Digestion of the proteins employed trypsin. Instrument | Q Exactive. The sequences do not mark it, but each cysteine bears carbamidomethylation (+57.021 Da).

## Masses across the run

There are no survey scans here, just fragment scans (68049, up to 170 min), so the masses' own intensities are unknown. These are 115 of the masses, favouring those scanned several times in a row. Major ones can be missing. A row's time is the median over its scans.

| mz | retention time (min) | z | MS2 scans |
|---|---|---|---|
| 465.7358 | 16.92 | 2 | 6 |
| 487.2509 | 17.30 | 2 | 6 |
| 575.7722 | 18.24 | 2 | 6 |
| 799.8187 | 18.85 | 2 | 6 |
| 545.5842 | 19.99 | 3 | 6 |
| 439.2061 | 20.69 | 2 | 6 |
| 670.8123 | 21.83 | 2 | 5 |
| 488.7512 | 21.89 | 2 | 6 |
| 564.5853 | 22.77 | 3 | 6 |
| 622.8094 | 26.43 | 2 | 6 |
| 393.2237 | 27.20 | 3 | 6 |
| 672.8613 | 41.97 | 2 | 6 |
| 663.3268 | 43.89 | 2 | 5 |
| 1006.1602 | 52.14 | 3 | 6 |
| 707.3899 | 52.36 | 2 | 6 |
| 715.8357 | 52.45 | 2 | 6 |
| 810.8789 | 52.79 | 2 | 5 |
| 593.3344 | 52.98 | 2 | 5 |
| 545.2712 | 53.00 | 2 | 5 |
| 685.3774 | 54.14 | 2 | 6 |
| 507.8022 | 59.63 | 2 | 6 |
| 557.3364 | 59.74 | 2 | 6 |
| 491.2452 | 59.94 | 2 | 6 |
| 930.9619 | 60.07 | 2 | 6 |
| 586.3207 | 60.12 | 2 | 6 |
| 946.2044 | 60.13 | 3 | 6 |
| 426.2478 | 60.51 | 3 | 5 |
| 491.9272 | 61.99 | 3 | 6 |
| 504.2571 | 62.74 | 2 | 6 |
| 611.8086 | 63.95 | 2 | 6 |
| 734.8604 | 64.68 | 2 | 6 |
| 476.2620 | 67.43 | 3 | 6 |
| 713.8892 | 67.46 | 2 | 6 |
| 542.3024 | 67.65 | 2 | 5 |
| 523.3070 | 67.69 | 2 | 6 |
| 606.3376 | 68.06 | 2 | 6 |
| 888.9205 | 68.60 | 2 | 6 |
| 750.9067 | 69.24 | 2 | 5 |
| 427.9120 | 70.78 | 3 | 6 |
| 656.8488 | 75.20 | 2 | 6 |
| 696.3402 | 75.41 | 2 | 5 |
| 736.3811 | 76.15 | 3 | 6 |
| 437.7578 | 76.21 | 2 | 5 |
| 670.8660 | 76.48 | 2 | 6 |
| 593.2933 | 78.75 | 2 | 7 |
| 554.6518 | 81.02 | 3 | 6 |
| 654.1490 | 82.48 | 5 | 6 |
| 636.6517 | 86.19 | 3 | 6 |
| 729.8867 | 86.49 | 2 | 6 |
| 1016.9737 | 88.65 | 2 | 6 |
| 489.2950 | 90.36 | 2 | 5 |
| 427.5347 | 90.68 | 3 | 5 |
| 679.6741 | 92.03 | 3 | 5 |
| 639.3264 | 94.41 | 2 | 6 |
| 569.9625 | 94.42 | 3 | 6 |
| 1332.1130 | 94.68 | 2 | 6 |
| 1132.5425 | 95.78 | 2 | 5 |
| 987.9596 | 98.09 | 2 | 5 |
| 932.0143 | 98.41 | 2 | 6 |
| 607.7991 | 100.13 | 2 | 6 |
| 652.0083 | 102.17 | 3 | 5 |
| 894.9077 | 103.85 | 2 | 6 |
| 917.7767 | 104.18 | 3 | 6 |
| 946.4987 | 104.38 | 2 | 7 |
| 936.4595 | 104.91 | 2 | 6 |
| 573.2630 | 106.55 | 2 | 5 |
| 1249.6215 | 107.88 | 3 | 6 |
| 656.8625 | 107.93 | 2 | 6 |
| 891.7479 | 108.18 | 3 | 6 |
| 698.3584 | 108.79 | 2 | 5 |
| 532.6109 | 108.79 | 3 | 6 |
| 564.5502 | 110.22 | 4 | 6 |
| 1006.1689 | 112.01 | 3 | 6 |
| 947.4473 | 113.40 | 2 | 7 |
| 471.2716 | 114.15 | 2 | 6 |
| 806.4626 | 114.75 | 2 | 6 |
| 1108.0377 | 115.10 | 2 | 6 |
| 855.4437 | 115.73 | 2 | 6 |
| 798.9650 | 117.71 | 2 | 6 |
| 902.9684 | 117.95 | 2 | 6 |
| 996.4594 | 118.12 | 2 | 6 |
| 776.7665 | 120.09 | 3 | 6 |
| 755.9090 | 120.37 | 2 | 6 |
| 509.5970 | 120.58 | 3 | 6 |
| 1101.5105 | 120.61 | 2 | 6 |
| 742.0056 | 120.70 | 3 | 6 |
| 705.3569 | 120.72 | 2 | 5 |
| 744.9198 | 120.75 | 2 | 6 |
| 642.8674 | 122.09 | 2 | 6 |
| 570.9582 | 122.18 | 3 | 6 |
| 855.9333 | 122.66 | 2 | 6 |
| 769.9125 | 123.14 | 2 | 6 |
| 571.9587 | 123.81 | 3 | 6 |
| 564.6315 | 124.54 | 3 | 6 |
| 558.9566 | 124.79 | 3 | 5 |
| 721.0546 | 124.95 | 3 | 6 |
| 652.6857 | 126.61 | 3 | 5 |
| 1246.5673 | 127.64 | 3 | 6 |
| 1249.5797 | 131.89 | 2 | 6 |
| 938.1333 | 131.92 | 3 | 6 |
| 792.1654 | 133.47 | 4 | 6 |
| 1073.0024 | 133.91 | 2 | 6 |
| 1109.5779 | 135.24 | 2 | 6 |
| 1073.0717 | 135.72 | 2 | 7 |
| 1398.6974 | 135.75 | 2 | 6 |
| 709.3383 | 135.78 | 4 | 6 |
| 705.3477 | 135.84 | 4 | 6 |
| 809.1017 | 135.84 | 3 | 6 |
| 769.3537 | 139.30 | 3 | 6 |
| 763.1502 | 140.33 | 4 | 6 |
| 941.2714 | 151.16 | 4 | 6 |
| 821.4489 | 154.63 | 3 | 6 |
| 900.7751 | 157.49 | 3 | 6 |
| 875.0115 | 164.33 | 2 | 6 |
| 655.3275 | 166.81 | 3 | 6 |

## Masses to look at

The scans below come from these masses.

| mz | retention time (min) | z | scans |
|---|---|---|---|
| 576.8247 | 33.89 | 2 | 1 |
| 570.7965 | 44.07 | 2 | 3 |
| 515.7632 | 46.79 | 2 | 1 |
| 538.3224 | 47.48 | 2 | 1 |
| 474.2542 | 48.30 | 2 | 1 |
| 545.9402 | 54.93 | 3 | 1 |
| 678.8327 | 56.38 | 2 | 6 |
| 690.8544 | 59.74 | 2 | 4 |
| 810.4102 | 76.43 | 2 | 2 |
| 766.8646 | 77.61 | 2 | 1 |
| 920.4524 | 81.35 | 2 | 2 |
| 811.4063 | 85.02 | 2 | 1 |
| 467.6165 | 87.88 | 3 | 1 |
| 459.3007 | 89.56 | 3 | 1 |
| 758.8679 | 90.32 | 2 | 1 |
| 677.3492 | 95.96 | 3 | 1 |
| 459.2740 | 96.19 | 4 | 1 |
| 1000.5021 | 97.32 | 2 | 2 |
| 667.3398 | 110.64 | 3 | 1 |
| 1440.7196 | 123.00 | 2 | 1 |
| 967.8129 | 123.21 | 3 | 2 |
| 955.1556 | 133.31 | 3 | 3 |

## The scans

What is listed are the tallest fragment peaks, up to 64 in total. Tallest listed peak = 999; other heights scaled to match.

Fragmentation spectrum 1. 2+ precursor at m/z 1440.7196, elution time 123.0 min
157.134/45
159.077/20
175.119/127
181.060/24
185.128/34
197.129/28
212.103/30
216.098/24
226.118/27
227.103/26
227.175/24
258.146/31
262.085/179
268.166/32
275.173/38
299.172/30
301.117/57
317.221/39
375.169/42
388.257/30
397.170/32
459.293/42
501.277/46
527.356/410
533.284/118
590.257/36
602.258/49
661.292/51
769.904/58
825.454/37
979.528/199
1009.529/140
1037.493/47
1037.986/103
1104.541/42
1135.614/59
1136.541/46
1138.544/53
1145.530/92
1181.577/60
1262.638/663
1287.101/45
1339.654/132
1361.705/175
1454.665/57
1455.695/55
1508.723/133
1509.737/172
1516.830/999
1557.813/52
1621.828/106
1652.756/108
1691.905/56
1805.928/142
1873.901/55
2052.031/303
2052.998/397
Fragment assignments: 216.098 (internal GSA); 258.146 (y2-NH3); 268.166 (internal VPA); 275.173 (y2); 388.257 (y3); 459.293 (y4); 590.257 (b6); 602.258 (internal PADGNF); 661.292 (b7); 979.528 (y9); 1145.530 (b12); 1262.638 (y12); 1361.705 (y13); 1508.723 (y14); 1509.737 (y14 M+1); 1621.828 (y15); 1805.928 (y17)
Proposed peptide: NMISGSAQADVALLM[Oxidation]VPADGNFTTAIQK with an M+1 precursor [90%]

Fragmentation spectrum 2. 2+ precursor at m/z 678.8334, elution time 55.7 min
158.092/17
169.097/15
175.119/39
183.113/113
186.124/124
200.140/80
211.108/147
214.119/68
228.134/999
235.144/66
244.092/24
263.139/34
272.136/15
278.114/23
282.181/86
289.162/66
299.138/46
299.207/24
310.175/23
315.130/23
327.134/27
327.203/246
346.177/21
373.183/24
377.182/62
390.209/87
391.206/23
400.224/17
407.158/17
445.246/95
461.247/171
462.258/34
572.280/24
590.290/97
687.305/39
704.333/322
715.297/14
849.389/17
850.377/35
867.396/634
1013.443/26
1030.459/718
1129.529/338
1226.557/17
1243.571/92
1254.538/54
Fragment assignments: 158.092 (y1-NH3); 175.119 (y1); 186.124 (internal NV-CO); 200.140 (a2); 211.108 (b2-NH3); 214.119 (internal NV); 228.134 (b2); 235.144 (internal VY-CO); 244.092 (internal NE); 263.139 (internal VY); 272.136 (y3-NH3); 278.114 (internal YN); 289.162 (y3); 299.138 (internal YY-CO); 299.207 (a3); 310.175 (b3-NH3); 315.130 (internal NEA); 327.134 (internal YY); 327.203 (b3); 373.183 (y4-NH3); 377.182 (internal NVY); 390.209 (y4); 407.158 (internal YNE); 461.247 (y5); 572.280 (y6-H2O); 590.290 (y6); 687.305 (y7-NH3); 704.333 (y7); 849.389 (y8-H2O); 850.377 (y8-NH3); 867.396 (y8); 1030.459 (y9); 1129.529 (y10); 1243.571 (y11)
Proposed peptide: INVYYNEATGGR [99%]

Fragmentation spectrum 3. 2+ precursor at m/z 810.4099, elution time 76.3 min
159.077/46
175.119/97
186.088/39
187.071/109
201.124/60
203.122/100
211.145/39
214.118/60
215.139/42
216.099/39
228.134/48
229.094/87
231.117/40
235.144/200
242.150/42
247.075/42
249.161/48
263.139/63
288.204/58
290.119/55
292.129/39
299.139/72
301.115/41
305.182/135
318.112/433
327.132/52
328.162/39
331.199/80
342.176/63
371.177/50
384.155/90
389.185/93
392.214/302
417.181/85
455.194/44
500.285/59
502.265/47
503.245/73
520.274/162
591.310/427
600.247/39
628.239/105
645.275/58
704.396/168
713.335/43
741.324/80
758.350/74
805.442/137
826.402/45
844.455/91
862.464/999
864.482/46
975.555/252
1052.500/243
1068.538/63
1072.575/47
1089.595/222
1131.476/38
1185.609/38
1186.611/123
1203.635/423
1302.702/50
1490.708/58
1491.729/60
Fragment assignments: 159.077 (a2); 187.071 (b2); 203.122 (internal MV-CO); 214.118 (internal VN); 215.139 (internal TI); 216.099 (internal QS); 228.134 (internal NL); 229.094 (internal NN); 231.117 (internal MV); 247.075 (internal DM); 290.119 (a3); 305.182 (y3); 318.112 (b3); 328.162 (internal VNN); 342.176 (internal NNL); 389.185 (a4); 392.214 (y4); 417.181 (b4); 502.265 (y5-H2O); 503.245 (y5-NH3); 520.274 (y5); 591.310 (y6); 628.239 (b6-NH3); 704.396 (y7); 741.324 (b7-NH3); 758.350 (b7); 805.442 (y8); 844.455 (y9-H2O); 862.464 (y9); 975.555 (y10); 1089.595 (y11); 1186.611 (y12-NH3); 1203.635 (y12); 1302.702 (y13)
Proposed peptide: ADMVNNLGTIAQSGTK [99%]

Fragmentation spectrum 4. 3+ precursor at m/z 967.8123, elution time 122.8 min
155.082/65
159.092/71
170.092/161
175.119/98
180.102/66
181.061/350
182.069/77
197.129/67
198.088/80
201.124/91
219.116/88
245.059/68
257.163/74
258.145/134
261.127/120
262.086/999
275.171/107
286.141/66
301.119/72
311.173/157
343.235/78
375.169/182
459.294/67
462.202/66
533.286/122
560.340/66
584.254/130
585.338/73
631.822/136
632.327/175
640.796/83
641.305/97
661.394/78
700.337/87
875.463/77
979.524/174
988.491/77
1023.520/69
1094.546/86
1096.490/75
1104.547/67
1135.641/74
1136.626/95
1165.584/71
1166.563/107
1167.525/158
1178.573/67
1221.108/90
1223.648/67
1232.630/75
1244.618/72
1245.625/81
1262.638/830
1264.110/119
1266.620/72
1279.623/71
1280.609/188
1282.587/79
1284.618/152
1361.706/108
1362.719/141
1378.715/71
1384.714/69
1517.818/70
Fragment assignments: 197.129 (internal VP); 198.088 (b2-CH4SO); 201.124 (internal IS); 245.059 (b2-NH3); 257.163 (y2-H2O); 258.145 (y2-NH3); 261.127 (internal M[Oxidation]I); 262.086 (b2); 275.171 (y2); 311.173 (b3-CH4SO); 375.169 (b3); 459.294 (y4); 462.202 (b4); 560.340 (y5); 631.822 (y12++); 632.327 (y12++ M+1); 661.394 (y6); 979.524 (y9); 1094.546 (y10); 1104.547 (y21-NH3++); 1165.584 (y11); 1244.618 (y12-H2O); 1245.625 (y12-H2O M+1); 1262.638 (y12); 1361.706 (y13); 1362.719 (y13 M+1)
Proposed peptide: NM[Oxidation]ISGSAQADVALLMVPADGNFTTAIQK with a sodium ion in place of a proton (+21.982 Da); the site is not settled [40%] or another sequence or form [60%]

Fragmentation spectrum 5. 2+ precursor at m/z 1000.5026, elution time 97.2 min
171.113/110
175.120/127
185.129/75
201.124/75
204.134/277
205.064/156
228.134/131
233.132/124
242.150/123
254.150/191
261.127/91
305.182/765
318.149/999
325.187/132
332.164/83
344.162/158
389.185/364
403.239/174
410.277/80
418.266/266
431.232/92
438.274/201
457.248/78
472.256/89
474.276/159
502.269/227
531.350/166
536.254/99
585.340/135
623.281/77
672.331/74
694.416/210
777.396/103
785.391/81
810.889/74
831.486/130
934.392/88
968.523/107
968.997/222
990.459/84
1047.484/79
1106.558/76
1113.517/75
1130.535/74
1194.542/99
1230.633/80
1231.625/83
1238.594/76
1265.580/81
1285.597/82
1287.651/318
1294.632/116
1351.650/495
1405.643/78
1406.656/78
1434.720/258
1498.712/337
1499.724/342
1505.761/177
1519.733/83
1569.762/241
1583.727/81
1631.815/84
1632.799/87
Fragment assignments: 185.129 (b2); 204.134 (y2); 305.182 (y3); 418.266 (y4); 531.350 (y5); 694.416 (y6); 785.391 (y14++); 1106.558 (y9); 1230.633 (y11-CH4SO); 1231.625 (y11-CH4SO M+1); 1287.651 (y12-CH4SO); 1294.632 (y11); 1351.650 (y12); 1434.720 (y13-CH4SO); 1498.712 (y13); 1499.724 (y13 M+1); 1505.761 (y14-CH4SO); 1569.762 (y14)
Proposed peptide: LAMIAFGGMM[Oxidation]QHYLLTGK with an M+2 precursor [90%] or LAMIAFGGM[Oxidation]MQHYLLTGK with an M+2 precursor [10%]

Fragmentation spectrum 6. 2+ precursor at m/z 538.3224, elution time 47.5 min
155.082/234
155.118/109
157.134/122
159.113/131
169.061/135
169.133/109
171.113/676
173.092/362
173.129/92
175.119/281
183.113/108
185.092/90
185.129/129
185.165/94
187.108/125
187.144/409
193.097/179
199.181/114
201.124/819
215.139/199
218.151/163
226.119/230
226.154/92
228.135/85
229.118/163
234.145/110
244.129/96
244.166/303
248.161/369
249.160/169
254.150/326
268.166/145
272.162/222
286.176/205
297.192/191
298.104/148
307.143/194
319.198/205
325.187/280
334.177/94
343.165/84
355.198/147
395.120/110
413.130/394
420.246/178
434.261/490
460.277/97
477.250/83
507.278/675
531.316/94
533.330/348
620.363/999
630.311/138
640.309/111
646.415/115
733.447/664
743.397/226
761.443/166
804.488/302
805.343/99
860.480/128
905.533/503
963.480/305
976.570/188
Fragment assignments: 155.082 (internal AT-H2O); 157.134 (internal AI-CO); 171.113 (b2); 173.092 (internal AT); 185.129 (internal AI); 201.124 (y2-NH3); 218.151 (y2); 226.119 (internal ATA-H2O); 244.129 (internal ATA); 244.166 (a3); 254.150 (b3-H2O); 268.166 (internal TAI-H2O); 272.162 (b3); 286.176 (internal TAI); 319.198 (y3); 325.187 (b4-H2O); 420.246 (y4); 507.278 (y5); 620.363 (y6); 733.447 (y7); 804.488 (y8); 905.533 (y9); 976.570 (y10)
Proposed peptide: VATAILSTTAK [99%]

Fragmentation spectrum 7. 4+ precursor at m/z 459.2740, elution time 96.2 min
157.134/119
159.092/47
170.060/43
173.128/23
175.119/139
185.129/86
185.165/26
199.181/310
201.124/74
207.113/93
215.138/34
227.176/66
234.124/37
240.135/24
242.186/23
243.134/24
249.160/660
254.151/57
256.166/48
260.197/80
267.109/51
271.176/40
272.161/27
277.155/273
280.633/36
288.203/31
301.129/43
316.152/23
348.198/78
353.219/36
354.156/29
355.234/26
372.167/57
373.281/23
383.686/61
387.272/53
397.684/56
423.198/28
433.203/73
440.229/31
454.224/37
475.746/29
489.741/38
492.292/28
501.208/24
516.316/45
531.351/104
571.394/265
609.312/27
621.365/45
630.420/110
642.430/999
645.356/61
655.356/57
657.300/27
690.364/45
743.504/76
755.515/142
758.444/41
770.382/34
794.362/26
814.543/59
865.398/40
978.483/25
Fragment assignments: 199.181 (a2); 227.176 (b2); 242.186 (y2-H2O); 260.197 (y2); 373.281 (y3); 531.351 (y5); 630.420 (y6); 743.504 (y7); 814.543 (y8)
Proposed peptide: LIAYHEVGHAIVGTLLK [90%]

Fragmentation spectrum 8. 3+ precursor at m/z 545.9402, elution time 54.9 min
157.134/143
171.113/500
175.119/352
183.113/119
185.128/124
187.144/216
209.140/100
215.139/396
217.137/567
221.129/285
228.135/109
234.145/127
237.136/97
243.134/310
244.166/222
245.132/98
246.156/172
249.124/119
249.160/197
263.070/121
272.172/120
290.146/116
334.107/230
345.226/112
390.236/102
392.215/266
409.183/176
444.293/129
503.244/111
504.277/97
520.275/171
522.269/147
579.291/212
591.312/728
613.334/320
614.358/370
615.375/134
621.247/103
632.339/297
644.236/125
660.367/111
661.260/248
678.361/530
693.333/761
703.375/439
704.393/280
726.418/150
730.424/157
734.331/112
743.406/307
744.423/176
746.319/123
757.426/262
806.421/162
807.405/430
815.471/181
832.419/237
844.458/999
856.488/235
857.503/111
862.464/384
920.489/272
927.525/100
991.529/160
Compared with scan 3, this peptide measures about 15.99 Da heavier. Recurring here: scan 3's y4, y5, y6, y7 and y9. Moved by the same mass: that scan's b3 to 334.107.
Fragment assignments: 334.107 (b3); 392.215 (y4); 503.244 (y5-NH3); 520.275 (y5); 591.312 (y6); 644.236 (b6-NH3); 661.260 (b6); 704.393 (y7); 844.458 (y9-H2O); 862.464 (y9)
Proposed peptide: ADM[Oxidation]VNNLGTIAQSGTK [90%]

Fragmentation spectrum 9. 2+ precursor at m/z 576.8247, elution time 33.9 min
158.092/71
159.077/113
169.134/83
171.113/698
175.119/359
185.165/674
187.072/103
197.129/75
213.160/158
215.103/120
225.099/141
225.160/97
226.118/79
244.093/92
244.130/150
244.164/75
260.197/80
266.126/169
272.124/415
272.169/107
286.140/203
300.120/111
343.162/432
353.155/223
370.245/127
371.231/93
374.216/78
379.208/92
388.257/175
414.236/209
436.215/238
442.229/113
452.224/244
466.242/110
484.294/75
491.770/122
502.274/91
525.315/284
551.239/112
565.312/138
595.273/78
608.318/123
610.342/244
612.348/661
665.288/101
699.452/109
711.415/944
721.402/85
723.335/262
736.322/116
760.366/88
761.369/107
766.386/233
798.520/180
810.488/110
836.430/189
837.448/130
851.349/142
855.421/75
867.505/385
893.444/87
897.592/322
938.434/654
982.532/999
Fragment assignments: 171.113 (b2); 260.197 (y2); 272.124 (internal VDG); 286.140 (b3); 343.162 (b4); 353.155 (internal SHQ); 370.245 (y3-H2O); 371.231 (y3-NH3); 379.208 (internal HQI); 388.257 (y3); 414.236 (a5); 442.229 (b5); 452.224 (internal VSHQ); 466.242 (internal SHQI); 491.770 (y9++); 525.315 (y4); 612.348 (y5); 711.415 (y6); 810.488 (y7); 867.505 (y8); 893.444 (b9); 982.532 (y9)
Proposed peptide: AVDGVVSHQIK [99%]

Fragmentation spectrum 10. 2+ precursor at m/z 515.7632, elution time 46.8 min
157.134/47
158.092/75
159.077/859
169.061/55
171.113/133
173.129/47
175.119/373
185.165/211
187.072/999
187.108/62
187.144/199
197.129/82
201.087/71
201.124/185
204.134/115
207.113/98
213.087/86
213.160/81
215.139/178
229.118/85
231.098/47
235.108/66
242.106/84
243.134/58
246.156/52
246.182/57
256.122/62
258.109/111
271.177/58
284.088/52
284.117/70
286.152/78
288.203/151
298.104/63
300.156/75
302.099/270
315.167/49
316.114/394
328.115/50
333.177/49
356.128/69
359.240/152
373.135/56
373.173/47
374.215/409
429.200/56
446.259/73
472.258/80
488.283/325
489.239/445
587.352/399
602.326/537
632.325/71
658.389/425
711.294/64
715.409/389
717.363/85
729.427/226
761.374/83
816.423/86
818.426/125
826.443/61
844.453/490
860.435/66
Fragment assignments: 158.092 (y1-NH3); 159.077 (a2); 169.061 (b2-H2O); 171.113 (internal AV); 175.119 (y1); 187.072 (b2); 201.087 (internal EA); 201.124 (internal VE-CO); 229.118 (internal VE); 258.109 (internal DAA); 271.177 (y2-NH3); 284.088 (b3-H2O); 288.203 (y2); 298.104 (internal EDA-H2O); 300.156 (internal AVE); 302.099 (b3); 316.114 (internal EDA); 359.240 (y3); 373.135 (b4); 488.283 (y4); 587.352 (y5); 658.389 (y6); 729.427 (y7); 826.443 (y8-H2O); 844.453 (y8)
Proposed peptide: GEDAAVEALR [99%]

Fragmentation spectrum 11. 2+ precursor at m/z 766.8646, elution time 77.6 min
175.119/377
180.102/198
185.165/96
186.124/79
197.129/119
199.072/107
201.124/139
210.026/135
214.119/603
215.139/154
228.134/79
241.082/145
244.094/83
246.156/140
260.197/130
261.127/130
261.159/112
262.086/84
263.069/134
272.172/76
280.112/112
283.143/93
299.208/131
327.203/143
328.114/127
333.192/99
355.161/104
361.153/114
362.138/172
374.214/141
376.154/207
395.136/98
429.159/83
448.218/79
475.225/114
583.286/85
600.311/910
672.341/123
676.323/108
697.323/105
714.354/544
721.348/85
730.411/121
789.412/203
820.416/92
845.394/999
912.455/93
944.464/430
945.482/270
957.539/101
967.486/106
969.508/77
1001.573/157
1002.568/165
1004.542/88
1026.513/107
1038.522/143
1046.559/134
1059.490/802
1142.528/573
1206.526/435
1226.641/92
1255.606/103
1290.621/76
Fragment assignments: 175.119 (y1); 186.124 (a3); 214.119 (b3); 246.156 (y2); 261.127 (internal IM[Oxidation]); 263.069 (internal M[Oxidation]D); 299.208 (a4); 327.203 (b4); 355.161 (internal PEQ); 362.138 (internal M[Oxidation]DV); 374.214 (y3); 376.154 (internal IM[Oxidation]D); 475.225 (internal VIM[Oxidation]D); 583.286 (y5-NH3); 600.311 (y5); 697.323 (y6-NH3); 714.354 (y6); 845.394 (y7); 944.464 (y8); 1059.490 (y9); 1142.528 (y10-CH4SO); 1206.526 (y10); 1255.606 (y11-CH4SO)
Proposed peptide: GGVIM[Oxidation]DVMNPEQAR [99%]

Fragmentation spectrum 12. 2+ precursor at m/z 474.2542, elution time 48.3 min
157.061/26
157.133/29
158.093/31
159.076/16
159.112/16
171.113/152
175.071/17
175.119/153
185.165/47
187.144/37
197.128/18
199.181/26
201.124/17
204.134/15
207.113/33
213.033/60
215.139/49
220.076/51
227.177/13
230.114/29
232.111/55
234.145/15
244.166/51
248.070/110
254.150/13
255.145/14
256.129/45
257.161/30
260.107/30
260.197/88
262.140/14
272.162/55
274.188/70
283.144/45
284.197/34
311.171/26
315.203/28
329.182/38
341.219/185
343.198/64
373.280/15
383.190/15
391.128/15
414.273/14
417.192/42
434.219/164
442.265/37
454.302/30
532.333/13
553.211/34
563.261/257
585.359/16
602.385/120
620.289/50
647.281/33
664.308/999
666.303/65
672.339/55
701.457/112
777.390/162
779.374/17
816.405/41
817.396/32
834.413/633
Fragment assignments: 158.093 (y1-NH3); 171.113 (b2); 175.119 (y1); 187.144 (internal IT-CO); 197.128 (internal IT-H2O); 215.139 (internal IT); 232.111 (internal CV-CO); 254.150 (internal GIT-H2O); 257.161 (y2-NH3); 260.107 (internal CV); 272.162 (internal GIT); 274.188 (y2); 284.197 (b3); 391.128 (internal TEC); 417.192 (y3-NH3); 434.219 (y3); 563.261 (y4); 647.281 (y5-NH3); 664.308 (y5); 777.390 (y6); 816.405 (y7-H2O); 834.413 (y7)
Proposed peptide: LGITECVR [99%]

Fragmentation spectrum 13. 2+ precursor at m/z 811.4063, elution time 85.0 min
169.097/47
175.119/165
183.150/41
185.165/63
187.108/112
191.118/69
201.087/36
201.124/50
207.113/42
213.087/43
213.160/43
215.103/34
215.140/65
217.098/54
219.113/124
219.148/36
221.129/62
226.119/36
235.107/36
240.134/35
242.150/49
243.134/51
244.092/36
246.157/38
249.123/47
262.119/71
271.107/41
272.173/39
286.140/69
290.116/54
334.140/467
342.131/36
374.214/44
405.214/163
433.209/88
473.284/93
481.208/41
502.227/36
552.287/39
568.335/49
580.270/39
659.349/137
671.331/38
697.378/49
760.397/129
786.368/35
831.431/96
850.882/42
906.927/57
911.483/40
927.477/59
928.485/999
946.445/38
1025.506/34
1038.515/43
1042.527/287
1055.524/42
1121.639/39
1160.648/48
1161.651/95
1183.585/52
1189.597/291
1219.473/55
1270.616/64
Fragment assignments: 169.097 (internal PA); 175.119 (y1); 187.108 (internal DV-CO); 191.118 (a2); 215.103 (internal DV); 219.113 (b2); 246.157 (y2); 262.119 (internal FN); 286.140 (internal ADV); 334.140 (b3); 374.214 (y3); 405.214 (a4); 433.209 (b4); 473.284 (y4); 659.349 (y6); 760.397 (y7); 831.431 (y8); 928.485 (y9); 1025.506 (y10-NH3); 1042.527 (y10); 1189.597 (y11)
Proposed peptide: FADVFNPATGEVQAR [99%]

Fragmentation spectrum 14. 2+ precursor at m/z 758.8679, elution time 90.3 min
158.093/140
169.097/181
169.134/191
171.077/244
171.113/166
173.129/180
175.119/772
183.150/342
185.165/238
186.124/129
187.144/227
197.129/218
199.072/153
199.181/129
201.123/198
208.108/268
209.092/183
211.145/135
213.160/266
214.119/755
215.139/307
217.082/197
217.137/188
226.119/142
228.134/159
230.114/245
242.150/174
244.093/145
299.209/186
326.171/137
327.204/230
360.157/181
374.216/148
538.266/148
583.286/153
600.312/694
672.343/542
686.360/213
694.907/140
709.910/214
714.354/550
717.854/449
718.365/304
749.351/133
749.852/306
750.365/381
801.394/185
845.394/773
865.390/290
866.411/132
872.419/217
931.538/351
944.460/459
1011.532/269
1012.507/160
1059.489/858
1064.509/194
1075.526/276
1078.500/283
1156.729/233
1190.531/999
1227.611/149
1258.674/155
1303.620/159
Relative to scan 11, the neutral mass is about 15.99 Da lighter. Recurring here: that scan's b4, y1, y3, y5, y6, y7, y8 and y9. Moved by the same mass: that scan's y10 to 1190.531.
Fragment assignments: 158.093 (y1-NH3); 175.119 (y1); 185.165 (internal VI-CO); 186.124 (a3); 213.160 (internal VI); 214.119 (b3); 299.209 (a4); 327.204 (b4); 360.157 (internal IMD); 374.216 (y3); 583.286 (y5-NH3); 600.312 (y5); 672.343 (b7); 714.354 (y6); 845.394 (y7); 944.460 (y8); 1059.489 (y9); 1190.531 (y10); 1303.620 (y11)
Proposed peptide: GGVIMDVMNPEQAR [99%]

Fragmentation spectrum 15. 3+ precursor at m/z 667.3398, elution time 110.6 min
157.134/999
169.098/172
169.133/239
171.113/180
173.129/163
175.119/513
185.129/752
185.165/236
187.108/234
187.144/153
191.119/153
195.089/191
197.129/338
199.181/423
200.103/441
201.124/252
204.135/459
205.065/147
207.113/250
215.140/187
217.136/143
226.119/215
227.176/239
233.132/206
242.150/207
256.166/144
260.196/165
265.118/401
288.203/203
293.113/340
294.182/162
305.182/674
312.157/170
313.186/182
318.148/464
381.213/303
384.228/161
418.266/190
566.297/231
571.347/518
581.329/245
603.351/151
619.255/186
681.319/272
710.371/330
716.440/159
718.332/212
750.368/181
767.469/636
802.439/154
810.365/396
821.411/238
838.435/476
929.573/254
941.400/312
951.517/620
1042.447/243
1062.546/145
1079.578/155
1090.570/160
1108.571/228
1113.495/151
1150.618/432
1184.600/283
Fragment assignments: 157.134 (a2); 185.129 (b2); 187.108 (y2-NH3); 201.124 (y4-NH3++); 204.135 (y2); 305.182 (y3); 418.266 (y4); 1090.570 (y9)
Proposed peptide: LAMIAFGGM[Oxidation]MQHYLLTGK with an M+2 precursor [40%] or LAM[Oxidation]IAFGGMMQHYLLTGK with an M+2 precursor [15%] or LAMIAFGGMM[Oxidation]QHYLLTGK with an M+2 precursor [5%] or another sequence or form [40%]

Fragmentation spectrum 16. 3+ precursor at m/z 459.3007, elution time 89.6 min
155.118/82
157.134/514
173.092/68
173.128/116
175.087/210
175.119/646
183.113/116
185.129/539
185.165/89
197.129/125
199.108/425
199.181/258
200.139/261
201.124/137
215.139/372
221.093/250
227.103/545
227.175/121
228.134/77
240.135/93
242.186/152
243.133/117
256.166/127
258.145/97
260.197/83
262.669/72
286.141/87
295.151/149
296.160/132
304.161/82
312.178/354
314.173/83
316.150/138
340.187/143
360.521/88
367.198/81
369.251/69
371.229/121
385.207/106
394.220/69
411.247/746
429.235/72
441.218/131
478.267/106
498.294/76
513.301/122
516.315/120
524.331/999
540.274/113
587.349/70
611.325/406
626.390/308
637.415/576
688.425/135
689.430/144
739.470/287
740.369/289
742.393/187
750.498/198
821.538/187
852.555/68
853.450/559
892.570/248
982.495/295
Fragment assignments: 175.119 (y1); 242.186 (b2); 256.166 (internal IAA); 262.669 (y4++); 295.151 (y2-NH3); 296.160 (internal EIA-H2O); 312.178 (y2); 314.173 (internal EIA); 369.251 (internal IAAL); 371.229 (b3); 385.207 (internal EIAA); 394.220 (y3-NH3); 411.247 (y3); 524.331 (y4); 626.390 (b6); 637.415 (y5); 739.470 (b7); 750.498 (y6); 821.538 (y7); 852.555 (b8); 892.570 (y8)
Proposed peptide: IKEIAALLLVHR [99%]

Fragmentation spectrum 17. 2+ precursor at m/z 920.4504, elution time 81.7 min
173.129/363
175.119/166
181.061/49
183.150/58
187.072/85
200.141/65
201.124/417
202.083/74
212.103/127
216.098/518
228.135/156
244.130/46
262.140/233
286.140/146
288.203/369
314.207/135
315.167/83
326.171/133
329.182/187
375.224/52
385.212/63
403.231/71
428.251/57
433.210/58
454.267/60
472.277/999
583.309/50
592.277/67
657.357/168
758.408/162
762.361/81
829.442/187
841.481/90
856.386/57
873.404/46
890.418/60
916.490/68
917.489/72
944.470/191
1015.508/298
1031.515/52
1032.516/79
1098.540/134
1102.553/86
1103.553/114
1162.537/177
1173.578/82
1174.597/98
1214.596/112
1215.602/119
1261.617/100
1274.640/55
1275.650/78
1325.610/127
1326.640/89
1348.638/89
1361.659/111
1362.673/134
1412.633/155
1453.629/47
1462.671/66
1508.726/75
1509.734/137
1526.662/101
Fragment assignments: 173.129 (a2); 187.072 (internal AD); 200.141 (internal LN-CO); 201.124 (b2); 202.083 (internal NS); 228.135 (internal LN); 244.130 (y2-H2O); 262.140 (y2); 314.207 (b3); 315.167 (internal LNS); 326.171 (internal PLD); 375.224 (y3); 428.251 (b4); 454.267 (y4-H2O); 472.277 (y4); 583.309 (y5-NH3); 657.357 (y6); 758.408 (y7); 829.442 (y8); 944.470 (y9); 1015.508 (y10); 1098.540 (y11-CH4SO); 1162.537 (y11); 1325.610 (y12); 1348.638 (y13-CH4SO); 1412.633 (y13)
Proposed peptide: SLLNSYM[Oxidation]ADATGQPLDK [99%]

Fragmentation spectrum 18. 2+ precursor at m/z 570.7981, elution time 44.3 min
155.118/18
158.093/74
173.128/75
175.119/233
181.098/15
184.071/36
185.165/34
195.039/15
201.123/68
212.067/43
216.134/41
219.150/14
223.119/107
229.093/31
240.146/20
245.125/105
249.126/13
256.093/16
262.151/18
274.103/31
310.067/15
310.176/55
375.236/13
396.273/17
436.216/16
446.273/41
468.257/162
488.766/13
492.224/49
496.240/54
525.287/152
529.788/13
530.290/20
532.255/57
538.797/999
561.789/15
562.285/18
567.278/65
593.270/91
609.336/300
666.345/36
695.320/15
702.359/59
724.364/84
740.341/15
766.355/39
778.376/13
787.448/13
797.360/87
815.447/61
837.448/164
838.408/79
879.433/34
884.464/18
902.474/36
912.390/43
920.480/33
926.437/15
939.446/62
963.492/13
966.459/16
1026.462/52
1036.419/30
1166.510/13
Fragment assignments: 158.093 (y1-NH3); 175.119 (y1); 240.146 (b2-CH4SO); 245.125 (y2-NH3); 262.151 (y2); 375.236 (y3); 446.273 (y4); 468.257 (b4-CH4SO); 488.766 (y8-NH3++); 532.255 (b4); 538.797 (precursor-CH4SO++); 561.789 (precursor-H2O++); 562.285 (precursor-NH3++); 609.336 (y5); 695.320 (b5); 702.359 (b6-CH4SO); 724.364 (y6); 766.355 (b6); 815.447 (b7-CH4SO); 837.448 (y7); 879.433 (b7); 902.474 (b8-CH4SO)
Proposed peptide: M[Oxidation]RLDYALSR [99%]

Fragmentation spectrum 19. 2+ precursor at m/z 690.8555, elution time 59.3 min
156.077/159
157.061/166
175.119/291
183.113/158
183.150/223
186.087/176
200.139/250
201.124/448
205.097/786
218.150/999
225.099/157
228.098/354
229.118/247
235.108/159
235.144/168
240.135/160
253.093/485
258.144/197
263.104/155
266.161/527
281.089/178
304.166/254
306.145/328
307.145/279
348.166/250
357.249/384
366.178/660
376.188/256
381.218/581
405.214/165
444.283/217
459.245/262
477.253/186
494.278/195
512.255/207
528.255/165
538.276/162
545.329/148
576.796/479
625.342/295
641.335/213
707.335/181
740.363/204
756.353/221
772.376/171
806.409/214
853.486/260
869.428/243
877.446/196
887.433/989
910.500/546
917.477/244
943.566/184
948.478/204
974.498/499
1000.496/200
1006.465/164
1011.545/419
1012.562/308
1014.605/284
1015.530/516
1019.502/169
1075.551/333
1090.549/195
Fragment assignments: 200.139 (y2-H2O); 201.124 (a2); 218.150 (y2); 229.118 (b2); 348.166 (b3-H2O); 366.178 (b3); 376.188 (internal FDL); 381.218 (y3); 477.253 (b4-NH3); 494.278 (b4); 512.255 (y4); 528.255 (internal DHKF); 576.796 (y9++); 625.342 (y5); 641.335 (b5); 740.363 (y6); 869.428 (y7-H2O); 887.433 (y7); 1000.496 (b8); 1015.530 (y8)
Proposed peptide: LDHKFDLMYAK [75%] or IDHKFDLMYAK [25%]

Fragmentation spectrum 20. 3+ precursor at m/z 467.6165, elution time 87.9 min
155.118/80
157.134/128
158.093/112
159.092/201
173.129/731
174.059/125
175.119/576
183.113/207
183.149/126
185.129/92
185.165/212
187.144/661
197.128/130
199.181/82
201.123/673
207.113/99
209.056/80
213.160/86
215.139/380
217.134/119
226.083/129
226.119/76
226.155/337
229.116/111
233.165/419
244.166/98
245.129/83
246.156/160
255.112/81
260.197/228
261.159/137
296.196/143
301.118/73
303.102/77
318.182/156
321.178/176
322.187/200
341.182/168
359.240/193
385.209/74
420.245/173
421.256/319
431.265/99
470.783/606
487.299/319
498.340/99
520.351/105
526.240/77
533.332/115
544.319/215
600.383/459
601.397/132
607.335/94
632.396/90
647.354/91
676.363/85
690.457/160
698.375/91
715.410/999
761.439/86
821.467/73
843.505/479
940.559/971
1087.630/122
Fragment assignments: 157.134 (internal LA-CO); 158.093 (y1-NH3); 173.129 (a2); 175.119 (y1); 183.113 (b2-H2O); 185.129 (internal LA); 187.144 (internal TI-CO); 197.128 (internal TI-H2O); 201.123 (b2); 215.139 (internal TI); 217.134 (internal FP-CO); 226.155 (internal PK); 233.165 (internal IF-CO); 245.129 (internal FP); 246.156 (y2); 261.159 (internal IF); 296.196 (b3-H2O); 341.182 (internal PKD); 359.240 (y3); 470.783 (y8++); 487.299 (y4); 544.319 (y9++); 600.383 (y5); 715.410 (y6); 843.505 (y7); 940.559 (y8); 1087.630 (y9)
Proposed peptide: VTIFPKDIQLAR [99%]

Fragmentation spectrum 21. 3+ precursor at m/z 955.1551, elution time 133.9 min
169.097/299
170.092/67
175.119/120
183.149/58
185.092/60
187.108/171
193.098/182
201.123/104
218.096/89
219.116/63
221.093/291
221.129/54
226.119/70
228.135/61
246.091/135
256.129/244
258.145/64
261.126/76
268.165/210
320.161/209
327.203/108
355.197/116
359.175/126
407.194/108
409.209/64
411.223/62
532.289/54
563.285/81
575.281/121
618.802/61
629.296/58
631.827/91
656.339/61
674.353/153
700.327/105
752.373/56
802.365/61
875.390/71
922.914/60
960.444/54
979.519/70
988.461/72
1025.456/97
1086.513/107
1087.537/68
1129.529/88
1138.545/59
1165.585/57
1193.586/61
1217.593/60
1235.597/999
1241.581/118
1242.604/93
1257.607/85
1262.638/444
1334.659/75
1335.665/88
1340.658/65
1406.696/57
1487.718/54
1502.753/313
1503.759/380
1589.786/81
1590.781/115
Fragment assignments: 218.096 (a2); 246.091 (b2); 258.145 (y2-NH3); 359.175 (b3); 631.827 (y12++); 979.519 (y9); 1165.585 (y11); 1241.581 (b13-NH3); 1262.638 (y12)
Proposed peptide: NMISGSAQADVALLMVPADGNFTTAIQK [60%] or another sequence or form [40%]

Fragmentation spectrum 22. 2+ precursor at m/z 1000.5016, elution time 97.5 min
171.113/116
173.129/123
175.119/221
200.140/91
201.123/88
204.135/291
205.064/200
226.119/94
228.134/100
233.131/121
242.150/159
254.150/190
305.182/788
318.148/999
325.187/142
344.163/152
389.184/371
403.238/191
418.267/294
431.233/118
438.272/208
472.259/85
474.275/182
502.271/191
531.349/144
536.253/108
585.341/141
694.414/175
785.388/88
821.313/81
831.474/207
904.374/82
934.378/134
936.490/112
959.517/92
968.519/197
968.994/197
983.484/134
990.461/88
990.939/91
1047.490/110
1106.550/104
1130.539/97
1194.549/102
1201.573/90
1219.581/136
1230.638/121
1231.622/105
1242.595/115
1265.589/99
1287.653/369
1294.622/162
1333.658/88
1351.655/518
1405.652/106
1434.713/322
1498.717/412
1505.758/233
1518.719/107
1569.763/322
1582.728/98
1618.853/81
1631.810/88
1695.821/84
Fragment assignments: 204.135 (y2); 305.182 (y3); 418.267 (y4); 531.349 (y5); 694.414 (y6); 785.388 (y14++); 831.474 (y7); 959.517 (y8); 1106.550 (y9); 1219.581 (y10-H2O); 1230.638 (y11-CH4SO); 1287.653 (y12-CH4SO); 1294.622 (y11); 1333.658 (y12-H2O); 1351.655 (y12); 1434.713 (y13-CH4SO); 1498.717 (y13); 1505.758 (y14-CH4SO); 1569.763 (y14); 1618.853 (y15-CH4SO)
Proposed peptide: LAMIAFGGMM[Oxidation]QHYLLTGK with an M+2 precursor [85%] or LAMIAFGGM[Oxidation]MQHYLLTGK with an M+2 precursor [10%]

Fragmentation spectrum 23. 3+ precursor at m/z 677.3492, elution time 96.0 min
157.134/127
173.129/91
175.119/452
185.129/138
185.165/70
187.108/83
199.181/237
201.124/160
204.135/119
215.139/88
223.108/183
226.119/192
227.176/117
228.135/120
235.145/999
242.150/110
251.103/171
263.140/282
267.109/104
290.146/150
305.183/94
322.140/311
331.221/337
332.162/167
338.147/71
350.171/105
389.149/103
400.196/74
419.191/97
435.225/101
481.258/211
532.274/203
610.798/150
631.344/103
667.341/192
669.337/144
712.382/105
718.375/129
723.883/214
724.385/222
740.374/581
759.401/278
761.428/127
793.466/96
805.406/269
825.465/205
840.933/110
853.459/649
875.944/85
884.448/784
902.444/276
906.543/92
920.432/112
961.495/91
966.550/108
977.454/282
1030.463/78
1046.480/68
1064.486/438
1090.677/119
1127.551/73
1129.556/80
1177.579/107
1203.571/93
Fragment assignments: 175.119 (y1); 290.146 (y2); 322.140 (internal SYA); 332.162 (internal YVS-H2O); 350.171 (internal YVS); 419.191 (y3); 435.225 (internal SYAL); 532.274 (y4); 631.344 (y5); 669.337 (b5); 712.382 (a6); 718.375 (y6); 740.374 (b6); 805.406 (y7); 825.465 (a7); 853.459 (b7); 920.432 (y8); 966.550 (b8); 977.454 (y9); 1046.480 (y10-H2O); 1064.486 (y10); 1177.579 (y11)
Proposed peptide: RYVSYALLSGDSSVLEDR [99%]

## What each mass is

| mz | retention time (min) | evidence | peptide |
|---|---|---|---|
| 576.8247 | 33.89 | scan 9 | AVDGVVSHQIK |
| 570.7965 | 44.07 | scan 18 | M[Oxidation]RLDYALSR |
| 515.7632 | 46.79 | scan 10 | GEDAAVEALR |
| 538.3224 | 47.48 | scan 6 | VATAILSTTAK |
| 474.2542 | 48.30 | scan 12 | LGITECVR |
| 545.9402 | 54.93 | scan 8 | ADM[Oxidation]VNNLGTIAQSGTK |
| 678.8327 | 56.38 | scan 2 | INVYYNEATGGR |
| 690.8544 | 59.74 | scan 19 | LDHKFDLMYAK (I or L uncertain) |
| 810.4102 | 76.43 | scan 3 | ADMVNNLGTIAQSGTK |
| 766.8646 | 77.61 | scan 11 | GGVIM[Oxidation]DVMNPEQAR |
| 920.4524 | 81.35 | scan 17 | SLLNSYM[Oxidation]ADATGQPLDK |
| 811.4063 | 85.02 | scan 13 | FADVFNPATGEVQAR |
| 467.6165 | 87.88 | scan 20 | VTIFPKDIQLAR |
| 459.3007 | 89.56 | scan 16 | IKEIAALLLVHR |
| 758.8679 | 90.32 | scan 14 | GGVIMDVMNPEQAR |
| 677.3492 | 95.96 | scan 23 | RYVSYALLSGDSSVLEDR |
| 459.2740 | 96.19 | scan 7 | LIAYHEVGHAIVGTLLK |
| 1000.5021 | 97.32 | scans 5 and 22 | LAMIAFGGMM[Oxidation]QHYLLTGK with an M+2 precursor (site uncertain) |
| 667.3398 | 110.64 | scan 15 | LAMIAFGGM[Oxidation]MQHYLLTGK with an M+2 precursor (only a guess) |
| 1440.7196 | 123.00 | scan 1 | NMISGSAQADVALLM[Oxidation]VPADGNFTTAIQK with an M+1 precursor |
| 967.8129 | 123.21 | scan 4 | NM[Oxidation]ISGSAQADVALLMVPADGNFTTAIQK with a sodium ion in place of a proton (+21.982 Da) (unlocalised) (only a guess) |
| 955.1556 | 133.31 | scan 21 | NMISGSAQADVALLMVPADGNFTTAIQK (uncertain) |